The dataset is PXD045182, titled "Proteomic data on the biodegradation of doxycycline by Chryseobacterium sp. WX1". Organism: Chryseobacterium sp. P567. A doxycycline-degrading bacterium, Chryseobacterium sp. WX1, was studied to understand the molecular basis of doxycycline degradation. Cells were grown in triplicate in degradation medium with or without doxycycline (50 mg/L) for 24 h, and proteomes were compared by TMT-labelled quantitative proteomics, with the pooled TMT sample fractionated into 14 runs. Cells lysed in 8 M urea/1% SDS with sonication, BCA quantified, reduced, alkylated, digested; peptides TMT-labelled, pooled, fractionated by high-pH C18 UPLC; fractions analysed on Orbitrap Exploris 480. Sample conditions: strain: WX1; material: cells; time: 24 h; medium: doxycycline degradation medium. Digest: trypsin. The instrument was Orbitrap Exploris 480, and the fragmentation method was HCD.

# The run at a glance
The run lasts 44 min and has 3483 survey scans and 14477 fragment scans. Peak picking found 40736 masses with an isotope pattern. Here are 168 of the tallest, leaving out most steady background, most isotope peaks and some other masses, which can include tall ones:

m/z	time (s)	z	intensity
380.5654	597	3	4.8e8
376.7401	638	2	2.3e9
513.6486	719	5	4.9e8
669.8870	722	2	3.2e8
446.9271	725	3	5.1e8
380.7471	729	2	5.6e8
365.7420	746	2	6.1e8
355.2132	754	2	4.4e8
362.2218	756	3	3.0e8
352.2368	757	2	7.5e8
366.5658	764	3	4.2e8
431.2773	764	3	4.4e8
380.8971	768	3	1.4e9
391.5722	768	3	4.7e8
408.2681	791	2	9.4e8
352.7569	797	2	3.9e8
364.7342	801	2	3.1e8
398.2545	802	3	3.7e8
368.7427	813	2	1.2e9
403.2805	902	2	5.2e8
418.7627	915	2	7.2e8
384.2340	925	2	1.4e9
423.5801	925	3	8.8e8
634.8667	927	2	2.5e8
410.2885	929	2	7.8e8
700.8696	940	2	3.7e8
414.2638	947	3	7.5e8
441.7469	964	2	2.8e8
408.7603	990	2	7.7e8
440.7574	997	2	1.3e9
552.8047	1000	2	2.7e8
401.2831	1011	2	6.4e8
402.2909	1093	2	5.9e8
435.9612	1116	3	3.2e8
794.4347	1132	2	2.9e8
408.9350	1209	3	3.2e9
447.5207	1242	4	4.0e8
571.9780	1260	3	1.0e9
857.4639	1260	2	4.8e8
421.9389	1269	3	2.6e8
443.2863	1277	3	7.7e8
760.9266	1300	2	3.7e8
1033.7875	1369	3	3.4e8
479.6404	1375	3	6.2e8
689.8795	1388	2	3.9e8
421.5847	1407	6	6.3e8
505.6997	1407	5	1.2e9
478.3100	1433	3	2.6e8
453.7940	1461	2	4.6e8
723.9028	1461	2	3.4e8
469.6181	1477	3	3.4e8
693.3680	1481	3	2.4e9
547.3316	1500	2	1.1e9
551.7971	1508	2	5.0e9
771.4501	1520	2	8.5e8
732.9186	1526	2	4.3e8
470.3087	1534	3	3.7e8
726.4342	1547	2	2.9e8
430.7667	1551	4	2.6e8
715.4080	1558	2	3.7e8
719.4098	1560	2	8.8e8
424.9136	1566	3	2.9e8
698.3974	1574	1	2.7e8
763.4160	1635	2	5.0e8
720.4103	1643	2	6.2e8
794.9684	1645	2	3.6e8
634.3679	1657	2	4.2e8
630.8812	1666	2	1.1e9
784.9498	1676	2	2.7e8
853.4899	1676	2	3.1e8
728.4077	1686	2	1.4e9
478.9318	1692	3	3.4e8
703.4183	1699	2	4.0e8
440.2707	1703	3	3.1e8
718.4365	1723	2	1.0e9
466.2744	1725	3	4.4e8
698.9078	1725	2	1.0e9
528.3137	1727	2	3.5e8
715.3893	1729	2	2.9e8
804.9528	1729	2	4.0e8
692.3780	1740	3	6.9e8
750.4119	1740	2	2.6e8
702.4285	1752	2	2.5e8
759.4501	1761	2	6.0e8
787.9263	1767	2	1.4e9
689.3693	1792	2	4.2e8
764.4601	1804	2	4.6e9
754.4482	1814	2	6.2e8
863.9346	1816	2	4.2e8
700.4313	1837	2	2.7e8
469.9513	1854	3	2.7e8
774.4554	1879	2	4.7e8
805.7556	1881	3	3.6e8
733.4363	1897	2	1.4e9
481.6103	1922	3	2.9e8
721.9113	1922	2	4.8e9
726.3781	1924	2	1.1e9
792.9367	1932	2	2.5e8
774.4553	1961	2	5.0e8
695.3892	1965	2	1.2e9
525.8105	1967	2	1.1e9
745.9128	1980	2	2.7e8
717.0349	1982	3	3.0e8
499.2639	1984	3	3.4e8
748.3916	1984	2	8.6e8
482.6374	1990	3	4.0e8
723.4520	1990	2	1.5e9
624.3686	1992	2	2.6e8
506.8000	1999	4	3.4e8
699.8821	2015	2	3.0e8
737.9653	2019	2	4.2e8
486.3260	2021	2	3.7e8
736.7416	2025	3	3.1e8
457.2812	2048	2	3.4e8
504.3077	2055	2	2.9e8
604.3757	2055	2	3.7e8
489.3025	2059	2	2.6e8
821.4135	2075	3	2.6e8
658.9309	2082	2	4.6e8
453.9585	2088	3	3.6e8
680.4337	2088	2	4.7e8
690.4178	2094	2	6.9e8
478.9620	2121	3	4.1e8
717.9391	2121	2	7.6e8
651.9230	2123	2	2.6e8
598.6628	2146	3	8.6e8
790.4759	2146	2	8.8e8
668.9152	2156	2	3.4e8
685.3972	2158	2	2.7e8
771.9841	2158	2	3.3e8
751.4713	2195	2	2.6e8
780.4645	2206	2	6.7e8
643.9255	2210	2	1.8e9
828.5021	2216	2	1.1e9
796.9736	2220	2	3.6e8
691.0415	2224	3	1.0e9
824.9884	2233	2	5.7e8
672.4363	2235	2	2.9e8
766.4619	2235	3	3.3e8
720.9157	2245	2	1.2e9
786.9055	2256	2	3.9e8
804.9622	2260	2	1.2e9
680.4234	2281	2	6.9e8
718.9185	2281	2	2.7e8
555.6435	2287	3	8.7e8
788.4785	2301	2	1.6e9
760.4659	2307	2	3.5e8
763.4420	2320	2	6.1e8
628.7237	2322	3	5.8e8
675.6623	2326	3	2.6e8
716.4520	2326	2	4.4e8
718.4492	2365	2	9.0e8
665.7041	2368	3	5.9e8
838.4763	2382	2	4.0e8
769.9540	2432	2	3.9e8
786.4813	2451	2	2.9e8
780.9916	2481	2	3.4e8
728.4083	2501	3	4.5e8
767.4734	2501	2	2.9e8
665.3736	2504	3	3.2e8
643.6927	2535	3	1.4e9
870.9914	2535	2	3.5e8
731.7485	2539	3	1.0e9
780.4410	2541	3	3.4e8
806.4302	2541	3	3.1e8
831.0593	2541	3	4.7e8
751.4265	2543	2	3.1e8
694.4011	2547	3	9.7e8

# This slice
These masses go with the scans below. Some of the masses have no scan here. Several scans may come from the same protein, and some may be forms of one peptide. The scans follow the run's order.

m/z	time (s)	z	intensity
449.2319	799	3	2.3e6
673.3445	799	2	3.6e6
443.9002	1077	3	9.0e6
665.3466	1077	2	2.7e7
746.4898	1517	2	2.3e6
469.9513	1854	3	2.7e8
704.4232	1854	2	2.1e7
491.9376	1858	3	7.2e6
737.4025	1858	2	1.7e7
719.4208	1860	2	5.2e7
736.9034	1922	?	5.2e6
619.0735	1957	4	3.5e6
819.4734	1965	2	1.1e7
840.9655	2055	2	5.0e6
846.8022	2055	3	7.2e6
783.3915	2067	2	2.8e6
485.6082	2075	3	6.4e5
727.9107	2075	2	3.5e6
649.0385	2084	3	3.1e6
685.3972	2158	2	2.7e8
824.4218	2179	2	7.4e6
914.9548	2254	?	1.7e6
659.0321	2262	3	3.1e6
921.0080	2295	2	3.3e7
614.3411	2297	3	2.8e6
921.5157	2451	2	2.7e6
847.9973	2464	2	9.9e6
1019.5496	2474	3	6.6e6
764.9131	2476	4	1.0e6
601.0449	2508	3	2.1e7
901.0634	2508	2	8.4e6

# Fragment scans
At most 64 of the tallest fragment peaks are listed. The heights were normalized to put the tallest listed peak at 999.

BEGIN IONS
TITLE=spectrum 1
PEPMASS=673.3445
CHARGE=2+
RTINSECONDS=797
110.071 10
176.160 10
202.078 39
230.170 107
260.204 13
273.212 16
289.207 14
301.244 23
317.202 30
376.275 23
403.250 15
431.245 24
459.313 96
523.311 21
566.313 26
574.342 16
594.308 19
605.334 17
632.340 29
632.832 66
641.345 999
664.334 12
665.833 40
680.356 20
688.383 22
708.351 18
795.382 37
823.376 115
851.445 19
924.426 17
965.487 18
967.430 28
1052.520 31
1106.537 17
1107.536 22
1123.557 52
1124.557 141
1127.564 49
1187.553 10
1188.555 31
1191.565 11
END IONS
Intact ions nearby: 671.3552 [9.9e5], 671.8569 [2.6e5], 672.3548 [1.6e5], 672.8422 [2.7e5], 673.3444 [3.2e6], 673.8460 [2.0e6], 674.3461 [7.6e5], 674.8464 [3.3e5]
Peak labels: precursor-CH4SO 2+ = 641.345 | b5 = 823.376 | tag ion = 230.170 | y2-CH4SO = 459.313 | a5 = 795.382 | b1 = 317.202 | a3 = 566.313 | b2 = 431.245 | y1 = 376.275 | y4-CH4SO = 688.383 | y2 = 523.311 | a4 = 680.356 | b3 = 594.308 | y5-CH4SO = 851.445 | y6-CH4SO = 965.487 | b4 = 708.351 | y3-CH4SO = 574.342 | a2 = 403.250 | a1 = 289.207 | precursor-H2O 2+ = 664.334
Leading candidate: [TMT6plex]-SNYNDM[Oxidation]K[TMT6plex] (0.90)
Protein: Outer membrane protein transport protein (OMPP1/FadL/TodX) (EU348_03500, A0A411DIS5, Chryseobacterium indologenes)

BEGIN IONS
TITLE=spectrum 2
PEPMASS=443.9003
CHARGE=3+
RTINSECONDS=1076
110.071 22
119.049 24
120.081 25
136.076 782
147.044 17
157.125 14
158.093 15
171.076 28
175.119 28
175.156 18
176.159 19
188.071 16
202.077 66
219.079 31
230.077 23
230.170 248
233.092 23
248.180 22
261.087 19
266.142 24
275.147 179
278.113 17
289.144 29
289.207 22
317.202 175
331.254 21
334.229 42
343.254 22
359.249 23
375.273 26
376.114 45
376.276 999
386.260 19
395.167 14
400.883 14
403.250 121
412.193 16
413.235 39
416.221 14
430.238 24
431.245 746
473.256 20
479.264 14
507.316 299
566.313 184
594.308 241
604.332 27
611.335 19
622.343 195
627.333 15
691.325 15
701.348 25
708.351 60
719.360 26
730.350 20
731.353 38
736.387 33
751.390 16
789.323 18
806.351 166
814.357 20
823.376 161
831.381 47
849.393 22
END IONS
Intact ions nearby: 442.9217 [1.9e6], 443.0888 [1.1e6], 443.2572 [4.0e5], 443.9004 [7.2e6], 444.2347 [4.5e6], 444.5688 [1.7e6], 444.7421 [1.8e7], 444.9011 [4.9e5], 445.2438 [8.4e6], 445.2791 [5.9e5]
Compared with scan 1, the neutral mass is about 16.00 Da lighter. The peaks in common include that scan's b1, b2, b3, b4, b5 and y1. Shifted by that mass: scan 1's y2 to 507.316.
Peak labels: y1 = 376.276 | imm Y = 136.076 | b2 = 431.245 | y2 = 507.316 | tag ion = 230.170 | b3 = 594.308 | y3 = 622.343 | a3 = 566.313 | b1 = 317.202 | b5-NH3 = 806.351 | b5 = 823.376 | a2 = 403.250 | b4 = 708.351 | b2-H2O = 413.235 | y4 = 736.387 | y3-H2O = 604.332 | y4-NH3 = 719.360 | int ND = 230.077 | y1-NH3 = 359.249 | a1 = 289.207 | int NY = 278.113 | b4-NH3 = 691.325
Leading candidate: [TMT6plex]-SNYNDMK[TMT6plex] (0.99)
Protein: Outer membrane protein transport protein (OMPP1/FadL/TodX) (EU348_03500, A0A411DIS5, Chryseobacterium indologenes)

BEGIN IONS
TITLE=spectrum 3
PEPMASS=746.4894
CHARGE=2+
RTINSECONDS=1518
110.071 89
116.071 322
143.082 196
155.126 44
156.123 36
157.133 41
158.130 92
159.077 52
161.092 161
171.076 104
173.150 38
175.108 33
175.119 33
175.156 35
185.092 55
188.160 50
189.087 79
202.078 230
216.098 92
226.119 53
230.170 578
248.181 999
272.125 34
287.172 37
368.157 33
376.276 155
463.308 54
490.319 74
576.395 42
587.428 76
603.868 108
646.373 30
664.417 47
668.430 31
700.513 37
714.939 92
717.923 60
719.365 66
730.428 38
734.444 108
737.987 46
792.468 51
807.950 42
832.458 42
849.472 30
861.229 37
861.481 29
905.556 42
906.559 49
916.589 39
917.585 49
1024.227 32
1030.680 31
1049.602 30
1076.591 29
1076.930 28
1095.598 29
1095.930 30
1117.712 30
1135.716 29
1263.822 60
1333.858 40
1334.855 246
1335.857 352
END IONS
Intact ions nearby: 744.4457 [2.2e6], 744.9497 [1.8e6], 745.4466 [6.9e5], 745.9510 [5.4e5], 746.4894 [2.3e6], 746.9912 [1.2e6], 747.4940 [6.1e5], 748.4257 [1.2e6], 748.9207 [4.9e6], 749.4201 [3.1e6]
Peak labels: tag ion = 230.170 | y1 = 376.276 | b1 = 587.428 | y2 = 463.308 | y5 = 792.468 | y6 = 905.556 | y3 = 576.395 | b4 = 916.589 | b2 = 700.513
Leading candidate: [TMT6plex]-K[TMT6plex]LSELSK[TMT6plex] (0.75); [TMT6plex]-K[TMT6plex]ISELSK[TMT6plex] (0.10)
These differ only by I and L, which have the same mass.
Protein: ABC transporter ATP-binding protein (EU348_04915, A0A411DJI4, Chryseobacterium indologenes)

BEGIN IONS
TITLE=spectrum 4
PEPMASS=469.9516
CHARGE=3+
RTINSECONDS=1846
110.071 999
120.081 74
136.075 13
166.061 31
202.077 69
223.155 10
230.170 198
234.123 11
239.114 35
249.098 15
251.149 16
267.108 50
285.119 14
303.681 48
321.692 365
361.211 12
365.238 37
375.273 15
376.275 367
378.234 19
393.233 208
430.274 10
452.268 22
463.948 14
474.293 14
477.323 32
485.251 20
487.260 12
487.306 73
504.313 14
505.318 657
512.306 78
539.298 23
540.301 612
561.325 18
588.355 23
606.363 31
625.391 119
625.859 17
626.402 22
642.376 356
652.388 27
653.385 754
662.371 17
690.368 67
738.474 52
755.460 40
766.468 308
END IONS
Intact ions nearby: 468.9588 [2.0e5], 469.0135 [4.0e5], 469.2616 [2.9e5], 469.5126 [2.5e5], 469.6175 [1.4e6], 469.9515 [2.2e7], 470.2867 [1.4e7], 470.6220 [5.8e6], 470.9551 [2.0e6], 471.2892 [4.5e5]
Peak labels: imm H = 110.071 | b3 = 653.385 | y2 = 505.318 | b2 = 540.301 | y1 = 376.275 | y3 2+ = 321.692 | y3 = 642.376 | b4 = 766.468 | b1 = 393.233 | tag ion = 230.170 | a3 = 625.391 | a2 = 512.306 | imm F = 120.081 | y2-H2O = 487.306 | a4 = 738.474 | int HE = 267.108 | y4 = 755.460 | a1 = 365.238 | int HE-CO = 239.114 | b5 2+ = 452.268 | y4 2+ = 378.234 | int IH = 251.149 | int HE-H2O = 249.098 | precursor-H2O 3+ = 463.948 | imm Y = 136.075 | int IH-CO = 223.155
Leading candidate: [TMT6plex]-YFLIHEK[TMT6plex] (0.99)
Protein: DUF1015 domain-containing protein (EU348_21265, A0A411DT80, Chryseobacterium indologenes)

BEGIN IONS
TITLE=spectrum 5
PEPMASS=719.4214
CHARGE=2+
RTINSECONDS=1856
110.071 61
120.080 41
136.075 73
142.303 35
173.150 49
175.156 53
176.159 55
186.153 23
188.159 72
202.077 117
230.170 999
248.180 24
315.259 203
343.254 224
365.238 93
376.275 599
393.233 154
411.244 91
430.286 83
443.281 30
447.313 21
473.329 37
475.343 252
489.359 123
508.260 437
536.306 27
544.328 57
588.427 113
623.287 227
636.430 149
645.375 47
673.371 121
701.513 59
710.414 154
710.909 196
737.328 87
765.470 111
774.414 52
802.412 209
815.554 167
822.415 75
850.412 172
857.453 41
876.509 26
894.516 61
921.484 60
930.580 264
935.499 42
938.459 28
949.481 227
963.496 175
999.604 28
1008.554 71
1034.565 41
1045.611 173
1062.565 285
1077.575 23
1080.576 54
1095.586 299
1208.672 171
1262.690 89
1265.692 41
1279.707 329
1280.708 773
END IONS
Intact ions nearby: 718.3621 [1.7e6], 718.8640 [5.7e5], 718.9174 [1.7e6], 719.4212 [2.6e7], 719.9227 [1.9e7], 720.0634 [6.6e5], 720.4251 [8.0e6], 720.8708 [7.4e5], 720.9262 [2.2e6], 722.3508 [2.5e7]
Peak labels: tag ion = 230.170 | y1 = 376.275 | y7 = 1095.586 | b7 = 1062.565 | b6 = 949.481 | b1 = 343.254 | b5 = 802.412 | a1 = 315.259 | precursor-NH3 2+ = 710.909 | precursor-H2O 2+ = 710.414 | y3 = 636.430 | y2 = 489.359 | b4 = 673.371 | y4 = 765.470 | b2 = 430.286 | y6 = 1008.554 | y5 = 894.516 | a6 = 921.484 | b3 = 544.328 | a5 = 774.414 | a4 = 645.375 | imm F = 120.080 | a7 = 1034.565 | y5-H2O = 876.509 | y7-H2O = 1077.575
Leading candidate: [TMT6plex]-ISNEEFIK[TMT6plex] (0.50); [TMT6plex]-LSNEEFLK[TMT6plex] (0.50)
These differ only by I and L, which have the same mass.
Protein: a variant or close relative of DUF1015 domain-containing protein (EU348_21265, A0A411DT80, Chryseobacterium indologenes)

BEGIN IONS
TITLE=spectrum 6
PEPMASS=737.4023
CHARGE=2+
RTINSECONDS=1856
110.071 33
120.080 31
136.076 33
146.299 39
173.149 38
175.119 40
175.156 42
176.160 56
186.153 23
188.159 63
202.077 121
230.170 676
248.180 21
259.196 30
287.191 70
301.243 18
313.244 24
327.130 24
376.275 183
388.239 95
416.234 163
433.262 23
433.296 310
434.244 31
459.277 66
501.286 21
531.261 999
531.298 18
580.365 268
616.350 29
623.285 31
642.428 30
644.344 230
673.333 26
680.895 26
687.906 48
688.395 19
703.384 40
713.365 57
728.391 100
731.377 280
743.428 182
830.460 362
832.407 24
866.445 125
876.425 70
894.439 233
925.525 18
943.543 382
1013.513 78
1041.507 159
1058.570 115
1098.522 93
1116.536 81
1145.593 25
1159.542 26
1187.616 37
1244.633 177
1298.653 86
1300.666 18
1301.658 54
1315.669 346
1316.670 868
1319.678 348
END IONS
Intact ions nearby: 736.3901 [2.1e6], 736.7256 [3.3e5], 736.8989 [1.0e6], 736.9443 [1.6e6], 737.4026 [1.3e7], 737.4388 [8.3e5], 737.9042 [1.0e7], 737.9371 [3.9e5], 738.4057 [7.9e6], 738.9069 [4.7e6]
Peak labels: b3 = 531.261 | tag ion = 230.170 | y6 = 943.543 | y5 = 830.460 | y2 = 433.296 | b5 = 731.377 | y3 = 580.365 | b6 = 894.439 | b4 = 644.344 | y1 = 376.275 | y4 = 743.428 | b2 = 416.234 | b7 = 1041.507 | a6 = 866.445 | y7 = 1058.570 | precursor-H2O 2+ = 728.391 | a2 = 388.239 | b8 = 1098.522 | a7 = 1013.513 | b1 = 287.191 | b6-H2O = 876.425 | b5-H2O = 713.365 | a5 = 703.384 | y8 = 1187.616 | imm Y = 136.076 | imm F = 120.080 | a1 = 259.196 | a4 = 616.350 | y6-H2O = 925.525
Leading candidate: [TMT6plex]-GEDISYFGK[TMT6plex] (0.99)
Protein: Outer membrane protein transport protein (OMPP1/FadL/TodX) (EU348_03500, A0A411DIS5, Chryseobacterium indologenes)

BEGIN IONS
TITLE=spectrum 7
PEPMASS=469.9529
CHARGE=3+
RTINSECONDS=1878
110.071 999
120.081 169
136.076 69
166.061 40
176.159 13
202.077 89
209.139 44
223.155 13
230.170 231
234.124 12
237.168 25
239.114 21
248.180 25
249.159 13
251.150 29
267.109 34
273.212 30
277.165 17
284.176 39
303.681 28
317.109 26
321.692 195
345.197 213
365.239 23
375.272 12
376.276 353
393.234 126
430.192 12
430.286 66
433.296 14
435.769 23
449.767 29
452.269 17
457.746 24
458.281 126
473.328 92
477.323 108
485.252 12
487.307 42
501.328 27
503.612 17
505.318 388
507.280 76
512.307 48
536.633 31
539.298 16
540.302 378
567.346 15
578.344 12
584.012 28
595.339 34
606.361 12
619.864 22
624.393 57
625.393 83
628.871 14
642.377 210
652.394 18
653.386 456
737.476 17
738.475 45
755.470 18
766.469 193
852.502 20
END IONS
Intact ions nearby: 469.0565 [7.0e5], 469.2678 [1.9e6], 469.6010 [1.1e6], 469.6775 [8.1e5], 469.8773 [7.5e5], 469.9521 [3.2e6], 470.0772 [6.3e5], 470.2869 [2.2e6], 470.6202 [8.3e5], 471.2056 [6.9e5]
The same precursor as scan 4. The peaks in common include scan 4's b2, b3, b4, b5 2+, y1, y2, y3 and y3 2+.
Peak labels: imm H = 110.071 | b3 = 653.386 | y2 = 505.318 | b2 = 540.302 | y1 = 376.276 | tag ion = 230.170 | y3 = 642.377 | y3 2+ = 321.692 | b4 = 766.469 | imm F = 120.081 | b1 = 393.234 | a3 = 625.393 | imm Y = 136.076 | a2 = 512.307 | a4 = 738.475 | y2-H2O = 487.307 | int HE = 267.109 | int IH = 251.150 | a1 = 365.239 | int HE-CO = 239.114 | b5 2+ = 452.269 | int IH-CO = 223.155
Leading candidate: [TMT6plex]-YFLIHEK[TMT6plex] (0.99)
Protein: DUF1015 domain-containing protein (EU348_21265, A0A411DT80, Chryseobacterium indologenes)

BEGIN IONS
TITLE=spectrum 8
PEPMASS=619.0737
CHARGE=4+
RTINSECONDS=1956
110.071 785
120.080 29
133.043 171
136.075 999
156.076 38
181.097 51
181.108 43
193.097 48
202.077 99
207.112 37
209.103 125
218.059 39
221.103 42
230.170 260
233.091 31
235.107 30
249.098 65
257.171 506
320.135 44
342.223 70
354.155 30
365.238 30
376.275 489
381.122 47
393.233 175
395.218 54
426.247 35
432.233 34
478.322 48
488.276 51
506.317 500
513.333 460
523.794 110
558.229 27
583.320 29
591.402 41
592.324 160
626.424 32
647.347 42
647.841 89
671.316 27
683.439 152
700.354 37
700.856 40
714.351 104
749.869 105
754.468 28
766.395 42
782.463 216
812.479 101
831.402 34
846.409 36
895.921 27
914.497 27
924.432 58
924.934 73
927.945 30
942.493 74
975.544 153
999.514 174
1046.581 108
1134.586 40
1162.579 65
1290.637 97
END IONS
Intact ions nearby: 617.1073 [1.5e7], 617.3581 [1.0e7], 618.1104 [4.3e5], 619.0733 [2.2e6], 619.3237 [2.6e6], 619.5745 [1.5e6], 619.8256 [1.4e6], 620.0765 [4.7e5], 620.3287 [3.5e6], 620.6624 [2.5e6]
Peak labels: imm Y = 136.075 | imm H = 110.071 | y2 2+ = 257.171 | b2 = 506.317 | y1 = 376.275 | y2 = 513.333 | tag ion = 230.170 | b4 = 782.463 | b1 = 393.233 | b6 = 999.514 | imm C(cam) = 133.043 | y8 2+ = 592.324 | y6 = 975.544 | y4 = 683.439 | int HA = 209.103 | y7 2+ = 523.794 | y7 = 1046.581 | b10 2+ = 749.869 | b9 2+ = 714.351 | y5 = 812.479 | b8 = 1290.637 | y9-NH3 2+ = 647.841 | b5 = 942.493 | b13 2+ iso1 = 924.934 | y4 2+ = 342.223 | b7 = 1162.579 | b13 2+ = 924.432 | y8 3+ = 395.218 | y6 2+ = 488.276 | a2 = 478.322 | int YC[Carbamidomethyl]G = 381.122 | int HA-CO = 181.108 | y9-H2O 2+ = 647.347 | y11 2+ = 766.395 | a3 = 591.402 | a7 = 1134.586 | int C[Carbamidomethyl]G = 218.059 | int AY-CO = 207.112 | y12 2+ = 846.409 | b11 2+ = 831.402 | y3 = 626.424 | y13 2+ = 927.945 | int AY = 235.107 | a1 = 365.238 | y8-H2O 2+ = 583.320 | a4 = 754.468 | b12 2+ = 895.921 | a5 = 914.497
Leading candidate: [TMT6plex]-YLIYC[Carbamidomethyl]GYQHAYEGIHK[TMT6plex] (0.99)
Protein: Uncharacterized protein (EU348_05670, A0A411DK11, Chryseobacterium indologenes)

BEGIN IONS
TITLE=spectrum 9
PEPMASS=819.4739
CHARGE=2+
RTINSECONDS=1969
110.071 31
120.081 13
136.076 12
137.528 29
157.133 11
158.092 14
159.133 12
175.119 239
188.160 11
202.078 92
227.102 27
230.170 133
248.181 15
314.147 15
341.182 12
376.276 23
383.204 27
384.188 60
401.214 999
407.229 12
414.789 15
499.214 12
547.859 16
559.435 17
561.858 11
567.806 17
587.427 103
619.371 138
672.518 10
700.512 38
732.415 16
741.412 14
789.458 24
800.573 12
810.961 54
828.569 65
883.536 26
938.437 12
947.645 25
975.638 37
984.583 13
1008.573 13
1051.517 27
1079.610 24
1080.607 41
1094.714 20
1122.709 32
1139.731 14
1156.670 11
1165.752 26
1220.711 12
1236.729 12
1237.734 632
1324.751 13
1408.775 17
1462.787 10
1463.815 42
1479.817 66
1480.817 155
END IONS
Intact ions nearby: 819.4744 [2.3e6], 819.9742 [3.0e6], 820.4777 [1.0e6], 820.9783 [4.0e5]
Peak labels: y3 = 401.214 | b6 = 1237.734 | y1 = 175.119 | b6 2+ = 619.371 | tag ion = 230.170 | b1 = 587.427 | b3 = 828.569 | y3-NH3 = 384.188 | precursor-NH3 2+ = 810.961 | b2 = 700.512 | b4 = 975.638 | b5 = 1122.709 | y3-H2O = 383.204 | y8 = 1051.517 | int PE = 227.102 | a4 = 947.645 | a5 = 1094.714 | a1 = 559.435 | b8 2+ = 732.415 | y1-NH3 = 158.092 | imm F = 120.081 | y4-NH3 = 499.214 | a3 = 800.573 | y7 = 938.437 | b6-NH3 = 1220.711 | b5 2+ = 561.858 | a2 = 672.518
Leading candidate: [TMT6plex]-K[TMT6plex]LQFFDPER (0.99)
Protein: Glycine--tRNA ligase (glyQS, A0A1Z3W6S5, Chryseobacterium indologenes)

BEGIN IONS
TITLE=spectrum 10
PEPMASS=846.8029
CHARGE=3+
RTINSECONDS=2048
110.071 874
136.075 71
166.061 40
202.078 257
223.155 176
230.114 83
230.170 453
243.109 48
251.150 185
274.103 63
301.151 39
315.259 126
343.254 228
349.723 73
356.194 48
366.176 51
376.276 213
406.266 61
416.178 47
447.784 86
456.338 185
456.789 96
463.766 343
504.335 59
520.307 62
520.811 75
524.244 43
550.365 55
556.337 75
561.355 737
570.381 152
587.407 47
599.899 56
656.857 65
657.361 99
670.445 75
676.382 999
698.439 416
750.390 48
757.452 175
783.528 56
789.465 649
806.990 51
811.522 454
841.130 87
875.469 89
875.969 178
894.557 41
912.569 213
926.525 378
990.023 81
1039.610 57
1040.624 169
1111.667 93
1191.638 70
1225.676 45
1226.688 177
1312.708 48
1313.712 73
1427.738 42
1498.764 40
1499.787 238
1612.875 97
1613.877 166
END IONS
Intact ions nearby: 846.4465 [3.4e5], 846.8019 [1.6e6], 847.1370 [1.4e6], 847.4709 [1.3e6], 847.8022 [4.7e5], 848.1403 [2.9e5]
Peak labels: y4 = 676.382 | imm H = 110.071 | y3 = 561.355 | y5 = 789.465 | b5 = 811.522 | tag ion = 230.170 | b4 = 698.439 | y6 = 926.525 | y6 2+ = 463.766 | b12 = 1499.787 | b1 = 343.254 | y1 = 376.276 | b6 = 912.569 | b2 = 456.338 | int IH = 251.150 | b14 2+ iso1 = 875.969 | b9 = 1226.688 | int IH-CO = 223.155 | b7 = 1040.624 | b13 iso1 = 1613.877 | b3 = 570.381 | a1 = 315.259 | y10 2+ iso1 = 657.361 | b13 = 1612.875 | b8 = 1111.667 | b14 2+ = 875.469 | precursor-NH3 3+ = 841.130 | int TQ = 230.114 | y7 2+ iso1 = 520.811 | a4 = 670.445 | y10 iso1 = 1313.712 | y10 2+ = 656.857 | int ADS = 274.103 | y7 2+ = 520.307 | y2 = 504.335 | y7 = 1039.610 | a5 = 783.528 | int HIN[Deamidated] = 366.176 | y10 = 1312.708 | int INQ = 356.194 | int NQ = 243.109 | int TQAD = 416.178 | y9 = 1225.676 | y11 = 1427.738 | b6-H2O = 894.557 | y12 = 1498.764 | int TQA = 301.151
Leading candidate: [TMT6plex]-IINQITQADSGEIHIN[Deamidated]GQK[TMT6plex] (0.99)
Protein: ABC transporter ATP-binding protein (EU348_04915, A0A411DJI4, Chryseobacterium indologenes)

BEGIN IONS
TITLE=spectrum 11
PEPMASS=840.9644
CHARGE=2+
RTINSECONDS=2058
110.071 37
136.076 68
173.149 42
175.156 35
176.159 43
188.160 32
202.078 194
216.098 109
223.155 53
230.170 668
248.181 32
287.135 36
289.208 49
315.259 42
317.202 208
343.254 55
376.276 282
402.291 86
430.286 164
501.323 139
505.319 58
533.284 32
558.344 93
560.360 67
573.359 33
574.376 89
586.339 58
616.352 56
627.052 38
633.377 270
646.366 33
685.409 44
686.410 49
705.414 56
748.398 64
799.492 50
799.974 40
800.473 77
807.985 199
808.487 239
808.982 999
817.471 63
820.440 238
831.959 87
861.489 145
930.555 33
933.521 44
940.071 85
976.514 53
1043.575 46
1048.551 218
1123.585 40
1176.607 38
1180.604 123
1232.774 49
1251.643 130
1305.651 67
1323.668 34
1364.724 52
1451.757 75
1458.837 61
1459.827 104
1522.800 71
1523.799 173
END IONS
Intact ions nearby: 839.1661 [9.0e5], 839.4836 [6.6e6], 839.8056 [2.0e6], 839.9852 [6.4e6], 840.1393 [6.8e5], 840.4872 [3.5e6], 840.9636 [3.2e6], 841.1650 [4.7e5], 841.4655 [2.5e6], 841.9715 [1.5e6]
Peak labels: tag ion = 230.170 | y1 = 376.276 | y3 = 633.377 | b6 = 820.440 | b8 = 1048.551 | b1 = 317.202 | b2 = 430.286 | y5 = 861.489 | b3 = 501.323 | y9 = 1251.643 | y8 = 1180.604 | b4 = 558.344 | precursor-H2O 2+ = 831.959 | a2 = 402.291 | b10 = 1305.651 | y4 = 748.398 | y2 = 505.319 | y3-NH3 = 616.352 | b5 = 705.414 | y6 = 976.514 | y10 = 1364.724 | a1 = 289.208 | b7 = 933.521 | y7 = 1123.585 | b9 = 1176.607
Leading candidate: [TMT6plex]-SIAGFDLDQEK[TMT6plex] (0.99)
Protein: 6-phosphogluconate dehydrogenase, decarboxylating (gndA, A0A411DHH8, Chryseobacterium indologenes)

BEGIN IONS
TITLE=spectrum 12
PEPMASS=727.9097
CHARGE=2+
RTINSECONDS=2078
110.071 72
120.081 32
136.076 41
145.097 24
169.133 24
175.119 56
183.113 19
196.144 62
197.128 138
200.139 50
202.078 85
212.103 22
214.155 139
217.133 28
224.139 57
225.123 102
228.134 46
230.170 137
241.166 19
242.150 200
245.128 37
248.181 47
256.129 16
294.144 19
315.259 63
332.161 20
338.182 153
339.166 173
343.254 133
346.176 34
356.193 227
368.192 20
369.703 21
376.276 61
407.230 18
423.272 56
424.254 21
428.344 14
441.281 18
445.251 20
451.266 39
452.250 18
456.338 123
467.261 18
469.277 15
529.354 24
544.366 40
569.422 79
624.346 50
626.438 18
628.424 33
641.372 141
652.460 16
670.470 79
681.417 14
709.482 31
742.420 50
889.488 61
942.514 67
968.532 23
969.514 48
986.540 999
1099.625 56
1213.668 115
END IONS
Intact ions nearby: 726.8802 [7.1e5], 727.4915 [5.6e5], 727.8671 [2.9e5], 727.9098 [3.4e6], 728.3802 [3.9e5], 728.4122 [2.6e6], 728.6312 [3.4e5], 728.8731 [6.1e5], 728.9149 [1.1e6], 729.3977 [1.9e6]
Peak labels: y9 = 986.540 | b3 = 356.193 | b2 = 242.150 | b3-NH3 = 339.166 | b3-H2O = 338.182 | y6 = 641.372 | a2 = 214.155 | int PV = 197.128 | y11 = 1213.668 | b2-NH3 = 225.123 | y8 = 889.488 | b2-H2O = 224.139 | y10 = 1099.625 | y1 = 175.119 | y7 = 742.420 | y6-NH3 = 624.346 | int LN-CO = 200.139 | y9-NH3 = 969.514 | int LN = 228.134 | b4-H2O = 451.266 | int PF = 245.128 | int PFT = 346.176 | imm F = 120.081 | int PF-CO = 217.133 | int PV-CO = 169.133 | y9-H2O = 968.532 | y4 = 445.251 | int PVGN = 368.192 | a4 = 441.281 | int PVGNV = 467.261 | b4-NH3 = 452.250 | b4 = 469.277
Leading candidate: QLNIPFTPVGNVR (0.99)
Protein: Type VI secretion system baseplate subunit TssF (EU348_02690, A0A411DIB3, Chryseobacterium indologenes)

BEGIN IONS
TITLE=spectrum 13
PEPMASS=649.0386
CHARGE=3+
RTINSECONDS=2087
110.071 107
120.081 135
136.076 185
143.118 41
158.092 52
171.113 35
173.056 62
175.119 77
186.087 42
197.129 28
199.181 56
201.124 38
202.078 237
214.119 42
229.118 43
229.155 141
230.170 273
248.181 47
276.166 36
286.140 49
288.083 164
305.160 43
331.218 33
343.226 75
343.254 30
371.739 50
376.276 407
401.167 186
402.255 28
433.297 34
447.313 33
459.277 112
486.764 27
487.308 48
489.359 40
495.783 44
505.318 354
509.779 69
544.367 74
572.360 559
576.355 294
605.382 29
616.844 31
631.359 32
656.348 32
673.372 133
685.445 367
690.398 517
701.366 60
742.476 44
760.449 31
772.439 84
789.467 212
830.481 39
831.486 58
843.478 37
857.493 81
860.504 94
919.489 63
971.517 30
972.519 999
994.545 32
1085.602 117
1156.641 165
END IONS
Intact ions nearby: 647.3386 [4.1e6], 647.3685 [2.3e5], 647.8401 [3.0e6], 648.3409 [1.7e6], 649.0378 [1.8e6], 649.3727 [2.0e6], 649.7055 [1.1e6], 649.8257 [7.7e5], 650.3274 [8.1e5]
Peak labels: b8 = 972.519 | b4 = 572.360 | y4 = 690.398 | y1 = 376.276 | b5 = 685.445 | y2 = 505.318 | y3 = 576.355 | tag ion = 230.170 | y5 = 789.467 | int LGDD = 401.167 | b10 = 1156.641 | int GDD = 288.083 | y4-NH3 = 673.372 | b9 = 1085.602 | b3 = 459.277 | y6 = 860.504 | b7 = 857.493 | a4 = 544.367 | int GD = 173.056 | int NA-CO = 158.092 | int LGD = 286.140 | y2-H2O = 487.308 | int DL = 229.118 | int NA = 186.087 | int VN = 214.119 | int GI-CO = 143.118 | int DL-CO = 201.124 | y6-NH3 = 843.478 | int GI = 171.113 | b1 = 331.218 | b2 = 402.255
Leading candidate: [TMT6plex]-TAGILGDDLAVNAEK[TMT6plex] (0.99)
Protein: DUF808 domain-containing protein (EG352_21815, A0A1Z3VXQ1, Chryseobacterium indologenes)

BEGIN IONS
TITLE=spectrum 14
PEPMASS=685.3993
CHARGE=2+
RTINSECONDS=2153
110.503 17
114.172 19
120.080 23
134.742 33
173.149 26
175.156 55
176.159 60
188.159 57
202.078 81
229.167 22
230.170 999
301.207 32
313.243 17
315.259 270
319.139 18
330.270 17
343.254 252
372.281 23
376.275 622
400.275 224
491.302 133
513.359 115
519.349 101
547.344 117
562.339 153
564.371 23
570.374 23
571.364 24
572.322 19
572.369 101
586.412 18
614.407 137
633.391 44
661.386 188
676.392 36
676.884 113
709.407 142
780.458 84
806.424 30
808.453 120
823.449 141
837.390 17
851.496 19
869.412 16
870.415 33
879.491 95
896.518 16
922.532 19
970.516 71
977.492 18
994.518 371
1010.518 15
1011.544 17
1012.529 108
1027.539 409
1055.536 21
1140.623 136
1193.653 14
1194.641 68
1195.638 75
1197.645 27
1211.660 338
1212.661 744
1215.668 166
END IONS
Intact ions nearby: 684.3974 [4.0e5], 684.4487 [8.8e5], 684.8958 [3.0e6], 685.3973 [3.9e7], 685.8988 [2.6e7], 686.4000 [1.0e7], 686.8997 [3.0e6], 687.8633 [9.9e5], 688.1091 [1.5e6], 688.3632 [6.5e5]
Peak labels: tag ion = 230.170 | y1 = 376.275 | y7 = 1027.539 | b7 = 994.518 | a1 = 315.259 | b1 = 343.254 | b2 = 400.275 | b4 = 661.386 | y3 = 562.339 | y4 = 709.407 | y5 = 823.449 | y2 = 491.302 | b5 = 808.453 | b3 = 547.344 | precursor-NH3 2+ = 676.884 | a3 = 519.349 | b6 = 879.491 | a5 = 780.458 | y6 = 970.516 | a4 = 633.391 | precursor-H2O 2+ = 676.392 | y5-NH3 = 806.424 | imm F = 120.080 | a2 = 372.281 | a6 = 851.496 | int GFN = 319.139 | b7-NH3 = 977.492 | y7-NH3 = 1010.518
Leading candidate: [TMT6plex]-IGFNFADK[TMT6plex] (0.99)
Protein: Outer membrane protein transport protein (OMPP1/FadL/TodX) (EU348_03500, A0A411DIS5, Chryseobacterium indologenes)

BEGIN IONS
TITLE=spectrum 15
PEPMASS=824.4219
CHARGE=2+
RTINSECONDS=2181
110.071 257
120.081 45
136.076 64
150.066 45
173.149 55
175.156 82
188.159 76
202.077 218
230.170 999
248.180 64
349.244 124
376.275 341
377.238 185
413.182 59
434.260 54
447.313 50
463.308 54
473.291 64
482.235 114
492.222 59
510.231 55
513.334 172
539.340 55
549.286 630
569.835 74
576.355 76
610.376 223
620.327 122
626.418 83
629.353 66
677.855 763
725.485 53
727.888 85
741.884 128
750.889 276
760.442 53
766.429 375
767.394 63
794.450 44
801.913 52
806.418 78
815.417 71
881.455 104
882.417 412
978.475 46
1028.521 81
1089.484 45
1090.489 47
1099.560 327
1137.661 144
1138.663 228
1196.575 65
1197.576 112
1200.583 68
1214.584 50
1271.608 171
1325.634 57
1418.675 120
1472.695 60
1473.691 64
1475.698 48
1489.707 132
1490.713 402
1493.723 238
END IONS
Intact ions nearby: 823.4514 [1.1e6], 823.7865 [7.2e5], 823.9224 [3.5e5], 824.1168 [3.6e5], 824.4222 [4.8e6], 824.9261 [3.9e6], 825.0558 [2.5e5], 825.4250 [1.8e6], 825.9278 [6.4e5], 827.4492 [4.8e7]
Peak labels: tag ion = 230.170 | b8 2+ = 677.855 | b3 = 549.286 | b6 = 882.417 | y4 = 766.429 | y7 = 1099.560 | b1 = 377.238 | y9 = 1271.608 | b9 2+ = 741.884 | a1 = 349.244 | b4 = 620.327 | y5 = 881.455 | y6 = 1028.521 | precursor-H2O 2+ = 815.417 | y8-H2O = 1196.575 | int DK[TMT6plex] = 473.291 | b5 = 767.394 | b2 = 434.260 | y8 = 1214.584 | imm F = 120.081
Leading candidate: [TMT6plex]-FGDAFDK[TMT6plex]DQF (0.99)
Protein: Glycine--tRNA ligase (glyQS, A0A1Z3W6S5, Chryseobacterium indologenes)

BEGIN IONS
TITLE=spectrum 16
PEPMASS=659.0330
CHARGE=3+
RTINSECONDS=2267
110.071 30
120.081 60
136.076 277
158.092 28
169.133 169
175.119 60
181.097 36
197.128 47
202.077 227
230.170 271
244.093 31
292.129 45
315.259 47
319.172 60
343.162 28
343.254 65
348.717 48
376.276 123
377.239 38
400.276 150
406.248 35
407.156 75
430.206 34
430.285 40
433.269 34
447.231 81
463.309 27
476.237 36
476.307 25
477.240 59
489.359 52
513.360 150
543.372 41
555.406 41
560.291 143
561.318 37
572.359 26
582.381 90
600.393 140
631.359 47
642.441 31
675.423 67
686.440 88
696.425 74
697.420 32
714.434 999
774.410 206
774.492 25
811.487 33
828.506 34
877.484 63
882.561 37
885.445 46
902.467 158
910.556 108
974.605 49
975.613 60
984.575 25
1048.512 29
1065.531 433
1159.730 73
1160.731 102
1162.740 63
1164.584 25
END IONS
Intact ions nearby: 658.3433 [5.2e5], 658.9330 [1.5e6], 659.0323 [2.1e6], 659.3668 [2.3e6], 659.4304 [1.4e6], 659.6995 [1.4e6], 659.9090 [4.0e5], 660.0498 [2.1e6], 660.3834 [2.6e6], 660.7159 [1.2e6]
Peak labels: b5 = 714.434 | y9 = 1065.531 | imm Y = 136.076 | tag ion = 230.170 | y7 = 774.410 | int PV-CO = 169.133 | y8 = 902.467 | b3 = 513.360 | b2 = 400.276 | b4 = 600.393 | b7 = 910.556 | b4-H2O = 582.381 | a5 = 686.440 | y4 = 447.231 | int YQD = 407.156 | b5-H2O = 696.425 | y1 = 175.119 | y3 = 319.172 | int PV = 197.128 | y8-NH3 = 885.445 | int YQ = 292.129 | a7 = 882.561 | y4-NH3 = 430.206 | b6 = 811.487 | int QD = 244.093 | y9-NH3 = 1048.512 | int QDV = 343.162 | y1-NH3 = 158.092
Leading candidate: [TMT6plex]-GLLSNPVYQDVIQSGR (0.98)
Protein: SusD/RagB family nutrient-binding outer membrane lipoprotein (AOB46_06795, A0A0N0ZWQ4, Chryseobacterium indologenes)

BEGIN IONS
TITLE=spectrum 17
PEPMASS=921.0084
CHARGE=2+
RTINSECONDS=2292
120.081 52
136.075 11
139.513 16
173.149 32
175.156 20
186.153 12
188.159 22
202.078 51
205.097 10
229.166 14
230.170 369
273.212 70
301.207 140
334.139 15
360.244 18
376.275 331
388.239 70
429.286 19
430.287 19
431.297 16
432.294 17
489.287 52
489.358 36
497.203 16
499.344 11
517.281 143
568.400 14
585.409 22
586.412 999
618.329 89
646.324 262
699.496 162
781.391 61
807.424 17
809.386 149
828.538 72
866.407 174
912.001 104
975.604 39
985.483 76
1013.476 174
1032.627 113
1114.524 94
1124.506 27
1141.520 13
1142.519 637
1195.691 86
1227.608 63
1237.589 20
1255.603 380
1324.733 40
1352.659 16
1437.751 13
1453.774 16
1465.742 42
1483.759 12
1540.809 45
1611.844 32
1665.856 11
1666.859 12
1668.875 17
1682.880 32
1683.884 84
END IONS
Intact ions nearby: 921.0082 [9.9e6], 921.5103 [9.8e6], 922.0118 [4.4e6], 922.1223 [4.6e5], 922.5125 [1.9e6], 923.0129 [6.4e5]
Peak labels: y3 = 586.412 | b8 = 1142.519 | b9 = 1255.603 | tag ion = 230.170 | y1 = 376.275 | b4 = 646.324 | b7 = 1013.476 | b6 = 866.407 | y4 = 699.496 | b5 = 809.386 | b3 = 517.281 | b1 = 301.207 | y7 = 1032.627 | precursor-H2O 2+ = 912.001 | a8 = 1114.524 | a4 = 618.329 | y8 = 1195.691 | a7 = 985.483 | y5 = 828.538 | b2 = 388.239 | a1 = 273.212 | a9 = 1227.608 | a5 = 781.391 | imm F = 120.081 | a3 = 489.287 | y11 = 1540.809 | b11 = 1465.742 | y9 = 1324.733 | y6 = 975.604 | y2 = 489.358 | b8-H2O = 1124.506 | b9-H2O = 1237.589 | a2 = 360.244 | b10 = 1352.659 | y10 = 1453.774 | int EYGF = 497.203 | int GFE = 334.139 | y3-H2O = 568.400 | a11 = 1437.751 | imm Y = 136.075 | int GF = 205.097
Leading candidate: [TMT6plex]-ASEEYGFEIPLK[TMT6plex] (0.99)
Protein: 6-phosphogluconate dehydrogenase, decarboxylating (gndA, A0A411DHH8, Chryseobacterium indologenes)

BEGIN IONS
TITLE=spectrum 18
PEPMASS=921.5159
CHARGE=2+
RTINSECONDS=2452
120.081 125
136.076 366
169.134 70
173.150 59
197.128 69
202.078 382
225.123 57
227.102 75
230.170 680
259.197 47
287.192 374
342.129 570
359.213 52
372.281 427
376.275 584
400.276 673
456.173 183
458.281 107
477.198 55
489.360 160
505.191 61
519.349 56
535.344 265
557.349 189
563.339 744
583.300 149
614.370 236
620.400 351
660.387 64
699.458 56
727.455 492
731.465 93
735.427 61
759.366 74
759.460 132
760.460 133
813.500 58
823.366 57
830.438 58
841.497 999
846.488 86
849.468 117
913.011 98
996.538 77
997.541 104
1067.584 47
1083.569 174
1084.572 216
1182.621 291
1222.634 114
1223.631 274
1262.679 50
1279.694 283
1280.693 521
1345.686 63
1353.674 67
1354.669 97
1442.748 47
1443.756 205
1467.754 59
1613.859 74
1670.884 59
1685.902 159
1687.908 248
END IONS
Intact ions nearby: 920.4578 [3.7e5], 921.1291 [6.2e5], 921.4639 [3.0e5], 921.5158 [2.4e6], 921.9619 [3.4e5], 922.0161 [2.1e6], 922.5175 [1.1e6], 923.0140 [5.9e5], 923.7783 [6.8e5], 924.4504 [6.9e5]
Peak labels: b3 = 563.339 | tag ion = 230.170 | b2 = 400.276 | y1 = 376.275 | a2 = 372.281 | b1 = 287.192 | imm Y = 136.076 | y3 = 620.400 | y9 = 1279.694 | a3 = 535.344 | y7 iso1 = 1084.572 | y7 = 1083.569 | y2 = 489.360 | b5 = 759.460 | imm F = 120.081 | y5 = 849.468 | b9 = 1222.634 | b10 iso1 = 1354.669 | a5 = 731.465 | b6 = 846.488 | y6 = 996.538 | int PV-CO = 169.134 | int PV = 197.128 | b10 = 1353.674 | b4 = 660.387 | y4 = 735.427 | y10 = 1442.748 | a1 = 259.197
Leading candidate: [TMT6plex]-GIYPVSFNDMIK[TMT6plex] (0.99)
Protein: DUF1015 domain-containing protein (EU348_21265, A0A411DT80, Chryseobacterium indologenes)

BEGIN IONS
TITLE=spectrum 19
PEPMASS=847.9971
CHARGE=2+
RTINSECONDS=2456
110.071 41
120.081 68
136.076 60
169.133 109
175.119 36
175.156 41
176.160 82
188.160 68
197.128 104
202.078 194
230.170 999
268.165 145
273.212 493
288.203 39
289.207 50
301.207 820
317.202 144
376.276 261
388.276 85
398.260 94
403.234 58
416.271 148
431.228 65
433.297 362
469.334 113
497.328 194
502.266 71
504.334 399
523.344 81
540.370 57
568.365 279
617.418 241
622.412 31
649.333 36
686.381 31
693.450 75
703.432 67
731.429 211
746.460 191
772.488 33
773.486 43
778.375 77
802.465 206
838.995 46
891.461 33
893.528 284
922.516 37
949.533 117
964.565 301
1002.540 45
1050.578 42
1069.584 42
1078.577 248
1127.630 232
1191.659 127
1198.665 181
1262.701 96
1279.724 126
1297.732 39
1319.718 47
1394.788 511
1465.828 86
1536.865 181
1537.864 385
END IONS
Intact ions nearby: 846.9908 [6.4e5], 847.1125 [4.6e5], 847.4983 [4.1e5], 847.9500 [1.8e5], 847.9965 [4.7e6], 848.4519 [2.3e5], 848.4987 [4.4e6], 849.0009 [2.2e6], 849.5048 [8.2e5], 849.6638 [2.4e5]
Peak labels: tag ion = 230.170 | b1 = 301.207 | y11 = 1394.788 | a1 = 273.212 | y3 = 504.334 | y2 = 433.297 | y7 = 964.565 | y6 = 893.528 | b4 = 568.365 | y1 = 376.276 | b8 = 1078.577 | y4 = 617.418 | y8 = 1127.630 | b5 = 731.429 | b6 = 802.465 | b3 = 497.328 | y5 = 746.460 | y9 = 1198.665 | y2-NH3 = 416.271 | int PVA = 268.165 | b9 = 1191.659 | y10-H2O = 1279.724 | b7 = 949.533 | a3 = 469.334 | int PV-CO = 169.133 | int PV = 197.128 | b10 = 1262.701 | b2 = 398.260 | int PVAYA = 502.266 | imm F = 120.081 | a5 = 703.432 | int PVAY = 431.228 | imm Y = 136.076 | a4 = 540.370 | b11 = 1319.718 | precursor-H2O 2+ = 838.995 | a8 = 1050.578 | y10 = 1297.732 | int PVAYAF = 649.333
Leading candidate: [TMT6plex]-APVAYAFEIAGK[TMT6plex] (0.99)
Protein: Amino acid permease (EU348_09560, A0A411DM54, Chryseobacterium indologenes)

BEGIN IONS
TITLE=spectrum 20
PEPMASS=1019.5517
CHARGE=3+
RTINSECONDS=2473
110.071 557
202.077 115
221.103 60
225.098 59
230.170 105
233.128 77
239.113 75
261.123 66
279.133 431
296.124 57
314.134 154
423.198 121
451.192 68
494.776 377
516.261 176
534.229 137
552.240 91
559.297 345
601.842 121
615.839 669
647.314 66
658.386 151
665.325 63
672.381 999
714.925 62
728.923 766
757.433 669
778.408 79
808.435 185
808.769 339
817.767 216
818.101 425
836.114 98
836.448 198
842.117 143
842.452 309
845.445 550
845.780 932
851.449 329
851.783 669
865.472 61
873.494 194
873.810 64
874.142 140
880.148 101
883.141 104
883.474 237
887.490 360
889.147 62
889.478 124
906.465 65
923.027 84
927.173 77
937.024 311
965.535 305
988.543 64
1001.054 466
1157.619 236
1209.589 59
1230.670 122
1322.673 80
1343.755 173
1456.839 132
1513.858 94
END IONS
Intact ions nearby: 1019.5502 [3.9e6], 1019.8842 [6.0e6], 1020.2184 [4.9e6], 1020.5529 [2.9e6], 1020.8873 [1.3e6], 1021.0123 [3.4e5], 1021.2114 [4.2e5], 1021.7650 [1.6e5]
Peak labels: b8 2+ = 672.381 | b9 2+ = 728.923 | b7 2+ = 615.839 | b10 2+ = 757.433 | imm H = 110.071 | b15 2+ = 1001.054 | y2 = 279.133 | b5 2+ = 494.776 | b12 2+ = 887.490 | b6 2+ = 559.297 | b13 2+ = 937.024 | b14 2+ = 965.535 | b18 2+ = 1157.619 | b3 = 516.261 | b8 = 1343.755 | int PTD = 314.134 | b9 = 1456.839 | b7 = 1230.670 | tag ion = 230.170 | b10 = 1513.858 | int PTDHT = 552.240 | int HT = 239.113 | int PTDH = 451.192 | y2-H2O = 261.123 | b5 = 988.543 | int PTDHTI = 665.325 | int HT-H2O = 221.103 | int PTD-H2O = 296.124
Leading candidate: [TMT6plex]-NGDK[TMT6plex]DELILGPYVGAPTDHTIIPY (0.99)
Protein: GAF domain-containing protein (EG352_21415, A0A1Z3VXK0, Chryseobacterium indologenes)

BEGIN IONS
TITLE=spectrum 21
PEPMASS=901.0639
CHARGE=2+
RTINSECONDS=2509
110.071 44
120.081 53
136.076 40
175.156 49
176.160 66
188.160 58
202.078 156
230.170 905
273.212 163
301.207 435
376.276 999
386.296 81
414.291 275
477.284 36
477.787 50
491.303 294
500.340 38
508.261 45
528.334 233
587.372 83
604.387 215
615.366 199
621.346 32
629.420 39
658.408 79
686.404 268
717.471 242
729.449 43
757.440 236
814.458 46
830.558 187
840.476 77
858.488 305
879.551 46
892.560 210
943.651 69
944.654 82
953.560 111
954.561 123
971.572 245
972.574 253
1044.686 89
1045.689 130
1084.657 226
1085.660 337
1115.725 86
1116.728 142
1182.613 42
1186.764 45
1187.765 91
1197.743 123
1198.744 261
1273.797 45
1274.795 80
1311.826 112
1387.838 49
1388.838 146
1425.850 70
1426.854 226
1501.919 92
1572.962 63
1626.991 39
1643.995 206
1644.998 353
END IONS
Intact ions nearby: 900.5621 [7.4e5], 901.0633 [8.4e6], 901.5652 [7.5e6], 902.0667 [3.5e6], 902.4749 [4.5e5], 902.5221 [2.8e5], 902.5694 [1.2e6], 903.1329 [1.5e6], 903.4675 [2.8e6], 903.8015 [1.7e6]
Peak labels: y1 = 376.276 | tag ion = 230.170 | b1 = 301.207 | b7 = 858.488 | y2 = 491.303 | b2 = 414.291 | b5 = 686.404 | b8 iso1 = 972.574 | b8 = 971.572 | y4 = 717.471 | b6 = 757.440 | b3 = 528.334 | b9 = 1084.657 | y3 = 604.387 | b4 = 615.366 | y5 = 830.558 | a1 = 273.212 | b8-H2O iso1 = 954.561 | b10 = 1197.743 | b8-H2O = 953.560 | y7 = 1044.686 | y8 = 1115.725 | a4 = 587.372 | a2 = 386.296 | a5 = 658.408 | b7-H2O = 840.476 | b12 = 1425.850 | y11 = 1387.838 | y9 = 1186.764 | y10 = 1273.797 | a6 = 729.449 | a3 = 500.340
Leading candidate: [TMT6plex]-ALNSAATIILIDK[TMT6plex] (0.99)
Protein: UDP-3-O-[3-hydroxymyristoyl] glucosamine N-acyltransferase (SAMN05421785_11453, A0A1N7QNZ7, Chryseobacterium gambrini)

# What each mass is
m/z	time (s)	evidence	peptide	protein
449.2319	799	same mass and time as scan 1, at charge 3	[TMT6plex]-SNYNDM[Oxidation]K[TMT6plex]	Outer membrane protein transport protein (OMPP1/FadL/TodX) (A0A411DIS5)
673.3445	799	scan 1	[TMT6plex]-SNYNDM[Oxidation]K[TMT6plex]	Outer membrane protein transport protein (OMPP1/FadL/TodX) (A0A411DIS5)
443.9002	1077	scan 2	[TMT6plex]-SNYNDMK[TMT6plex]	Outer membrane protein transport protein (OMPP1/FadL/TodX) (A0A411DIS5)
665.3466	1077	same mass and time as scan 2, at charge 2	[TMT6plex]-SNYNDMK[TMT6plex]	Outer membrane protein transport protein (OMPP1/FadL/TodX) (A0A411DIS5)
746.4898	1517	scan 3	[TMT6plex]-K[TMT6plex]LSELSK[TMT6plex] (I or L uncertain)	ABC transporter ATP-binding protein (A0A411DJI4)
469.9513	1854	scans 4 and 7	[TMT6plex]-YFLIHEK[TMT6plex]	DUF1015 domain-containing protein (A0A411DT80)
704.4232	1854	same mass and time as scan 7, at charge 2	[TMT6plex]-YFLIHEK[TMT6plex]	DUF1015 domain-containing protein (A0A411DT80)
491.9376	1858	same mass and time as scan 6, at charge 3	[TMT6plex]-GEDISYFGK[TMT6plex]	Outer membrane protein transport protein (OMPP1/FadL/TodX) (A0A411DIS5)
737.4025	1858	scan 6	[TMT6plex]-GEDISYFGK[TMT6plex]	Outer membrane protein transport protein (OMPP1/FadL/TodX) (A0A411DIS5)
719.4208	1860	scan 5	[TMT6plex]-ISNEEFIK[TMT6plex] (I or L uncertain)	a variant or close relative of DUF1015 domain-containing protein (A0A411DT80)
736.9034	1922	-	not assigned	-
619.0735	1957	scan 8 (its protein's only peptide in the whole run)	[TMT6plex]-YLIYC[Carbamidomethyl]GYQHAYEGIHK[TMT6plex]	Uncharacterized protein (A0A411DK11) (rests on one peptide)
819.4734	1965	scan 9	[TMT6plex]-K[TMT6plex]LQFFDPER	glyQS
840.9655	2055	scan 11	[TMT6plex]-SIAGFDLDQEK[TMT6plex]	gndA
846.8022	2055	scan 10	[TMT6plex]-IINQITQADSGEIHIN[Deamidated]GQK[TMT6plex]	ABC transporter ATP-binding protein (A0A411DJI4)
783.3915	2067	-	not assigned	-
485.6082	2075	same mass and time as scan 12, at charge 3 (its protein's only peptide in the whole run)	QLNIPFTPVGNVR	Type VI secretion system baseplate subunit TssF (A0A411DIB3) (rests on one peptide)
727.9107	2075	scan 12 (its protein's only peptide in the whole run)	QLNIPFTPVGNVR	Type VI secretion system baseplate subunit TssF (A0A411DIB3) (rests on one peptide)
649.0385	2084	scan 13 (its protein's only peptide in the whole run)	[TMT6plex]-TAGILGDDLAVNAEK[TMT6plex]	DUF808 domain-containing protein (A0A1Z3VXQ1) (rests on one peptide)
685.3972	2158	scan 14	[TMT6plex]-IGFNFADK[TMT6plex]	Outer membrane protein transport protein (OMPP1/FadL/TodX) (A0A411DIS5)
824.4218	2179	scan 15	[TMT6plex]-FGDAFDK[TMT6plex]DQF	glyQS
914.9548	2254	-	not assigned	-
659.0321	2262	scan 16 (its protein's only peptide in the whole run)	[TMT6plex]-GLLSNPVYQDVIQSGR	SusD/RagB family nutrient-binding outer membrane lipoprotein (A0A0N0ZWQ4) (rests on one peptide)
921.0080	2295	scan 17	[TMT6plex]-ASEEYGFEIPLK[TMT6plex]	gndA
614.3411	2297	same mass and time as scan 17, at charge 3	[TMT6plex]-ASEEYGFEIPLK[TMT6plex]	gndA
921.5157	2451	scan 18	[TMT6plex]-GIYPVSFNDMIK[TMT6plex]	DUF1015 domain-containing protein (A0A411DT80)
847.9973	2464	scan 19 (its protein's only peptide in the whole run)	[TMT6plex]-APVAYAFEIAGK[TMT6plex]	Amino acid permease (A0A411DM54) (rests on one peptide)
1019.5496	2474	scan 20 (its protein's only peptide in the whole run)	[TMT6plex]-NGDK[TMT6plex]DELILGPYVGAPTDHTIIPY	GAF domain-containing protein (A0A1Z3VXK0) (rests on one peptide)
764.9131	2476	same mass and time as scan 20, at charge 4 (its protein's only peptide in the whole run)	[TMT6plex]-NGDK[TMT6plex]DELILGPYVGAPTDHTIIPY	GAF domain-containing protein (A0A1Z3VXK0) (rests on one peptide)
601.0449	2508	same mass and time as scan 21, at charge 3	[TMT6plex]-ALNSAATIILIDK[TMT6plex]	UDP-3-O-[3-hydroxymyristoyl] glucosamine N-acyltransferase (A0A1N7QNZ7)
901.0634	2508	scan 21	[TMT6plex]-ALNSAATIILIDK[TMT6plex]	UDP-3-O-[3-hydroxymyristoyl] glucosamine N-acyltransferase (A0A1N7QNZ7)

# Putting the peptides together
- Scans 1, 2, 6 and 14: 3 peptides of Outer membrane protein transport protein (OMPP1/FadL/TodX) (EU348_03500, A0A411DIS5, Chryseobacterium indologenes). These scans cover residues 89-95, 314-322 and 422-429 of its 437 residues.
- Scans 3 and 10: 2 peptides of ABC transporter ATP-binding protein (EU348_04915, A0A411DJI4, Chryseobacterium indologenes). These scans cover residues 48-66 and 128-134 of its 303 residues.
- Scans 4, 5, 7 and 18: 3 peptides of DUF1015 domain-containing protein (EU348_21265, A0A411DT80, Chryseobacterium indologenes) or of its close relatives.
- Scans 9 and 15: 2 peptides of Glycine--tRNA ligase (glyQS, A0A1Z3W6S5, Chryseobacterium indologenes). These scans cover residues 128-137 and 354-362 of its 513 residues.
- Scans 11 and 17: 2 peptides of 6-phosphogluconate dehydrogenase, decarboxylating (gndA, A0A411DHH8, Chryseobacterium indologenes). These scans cover residues 28-38 and 344-355 of its 472 residues.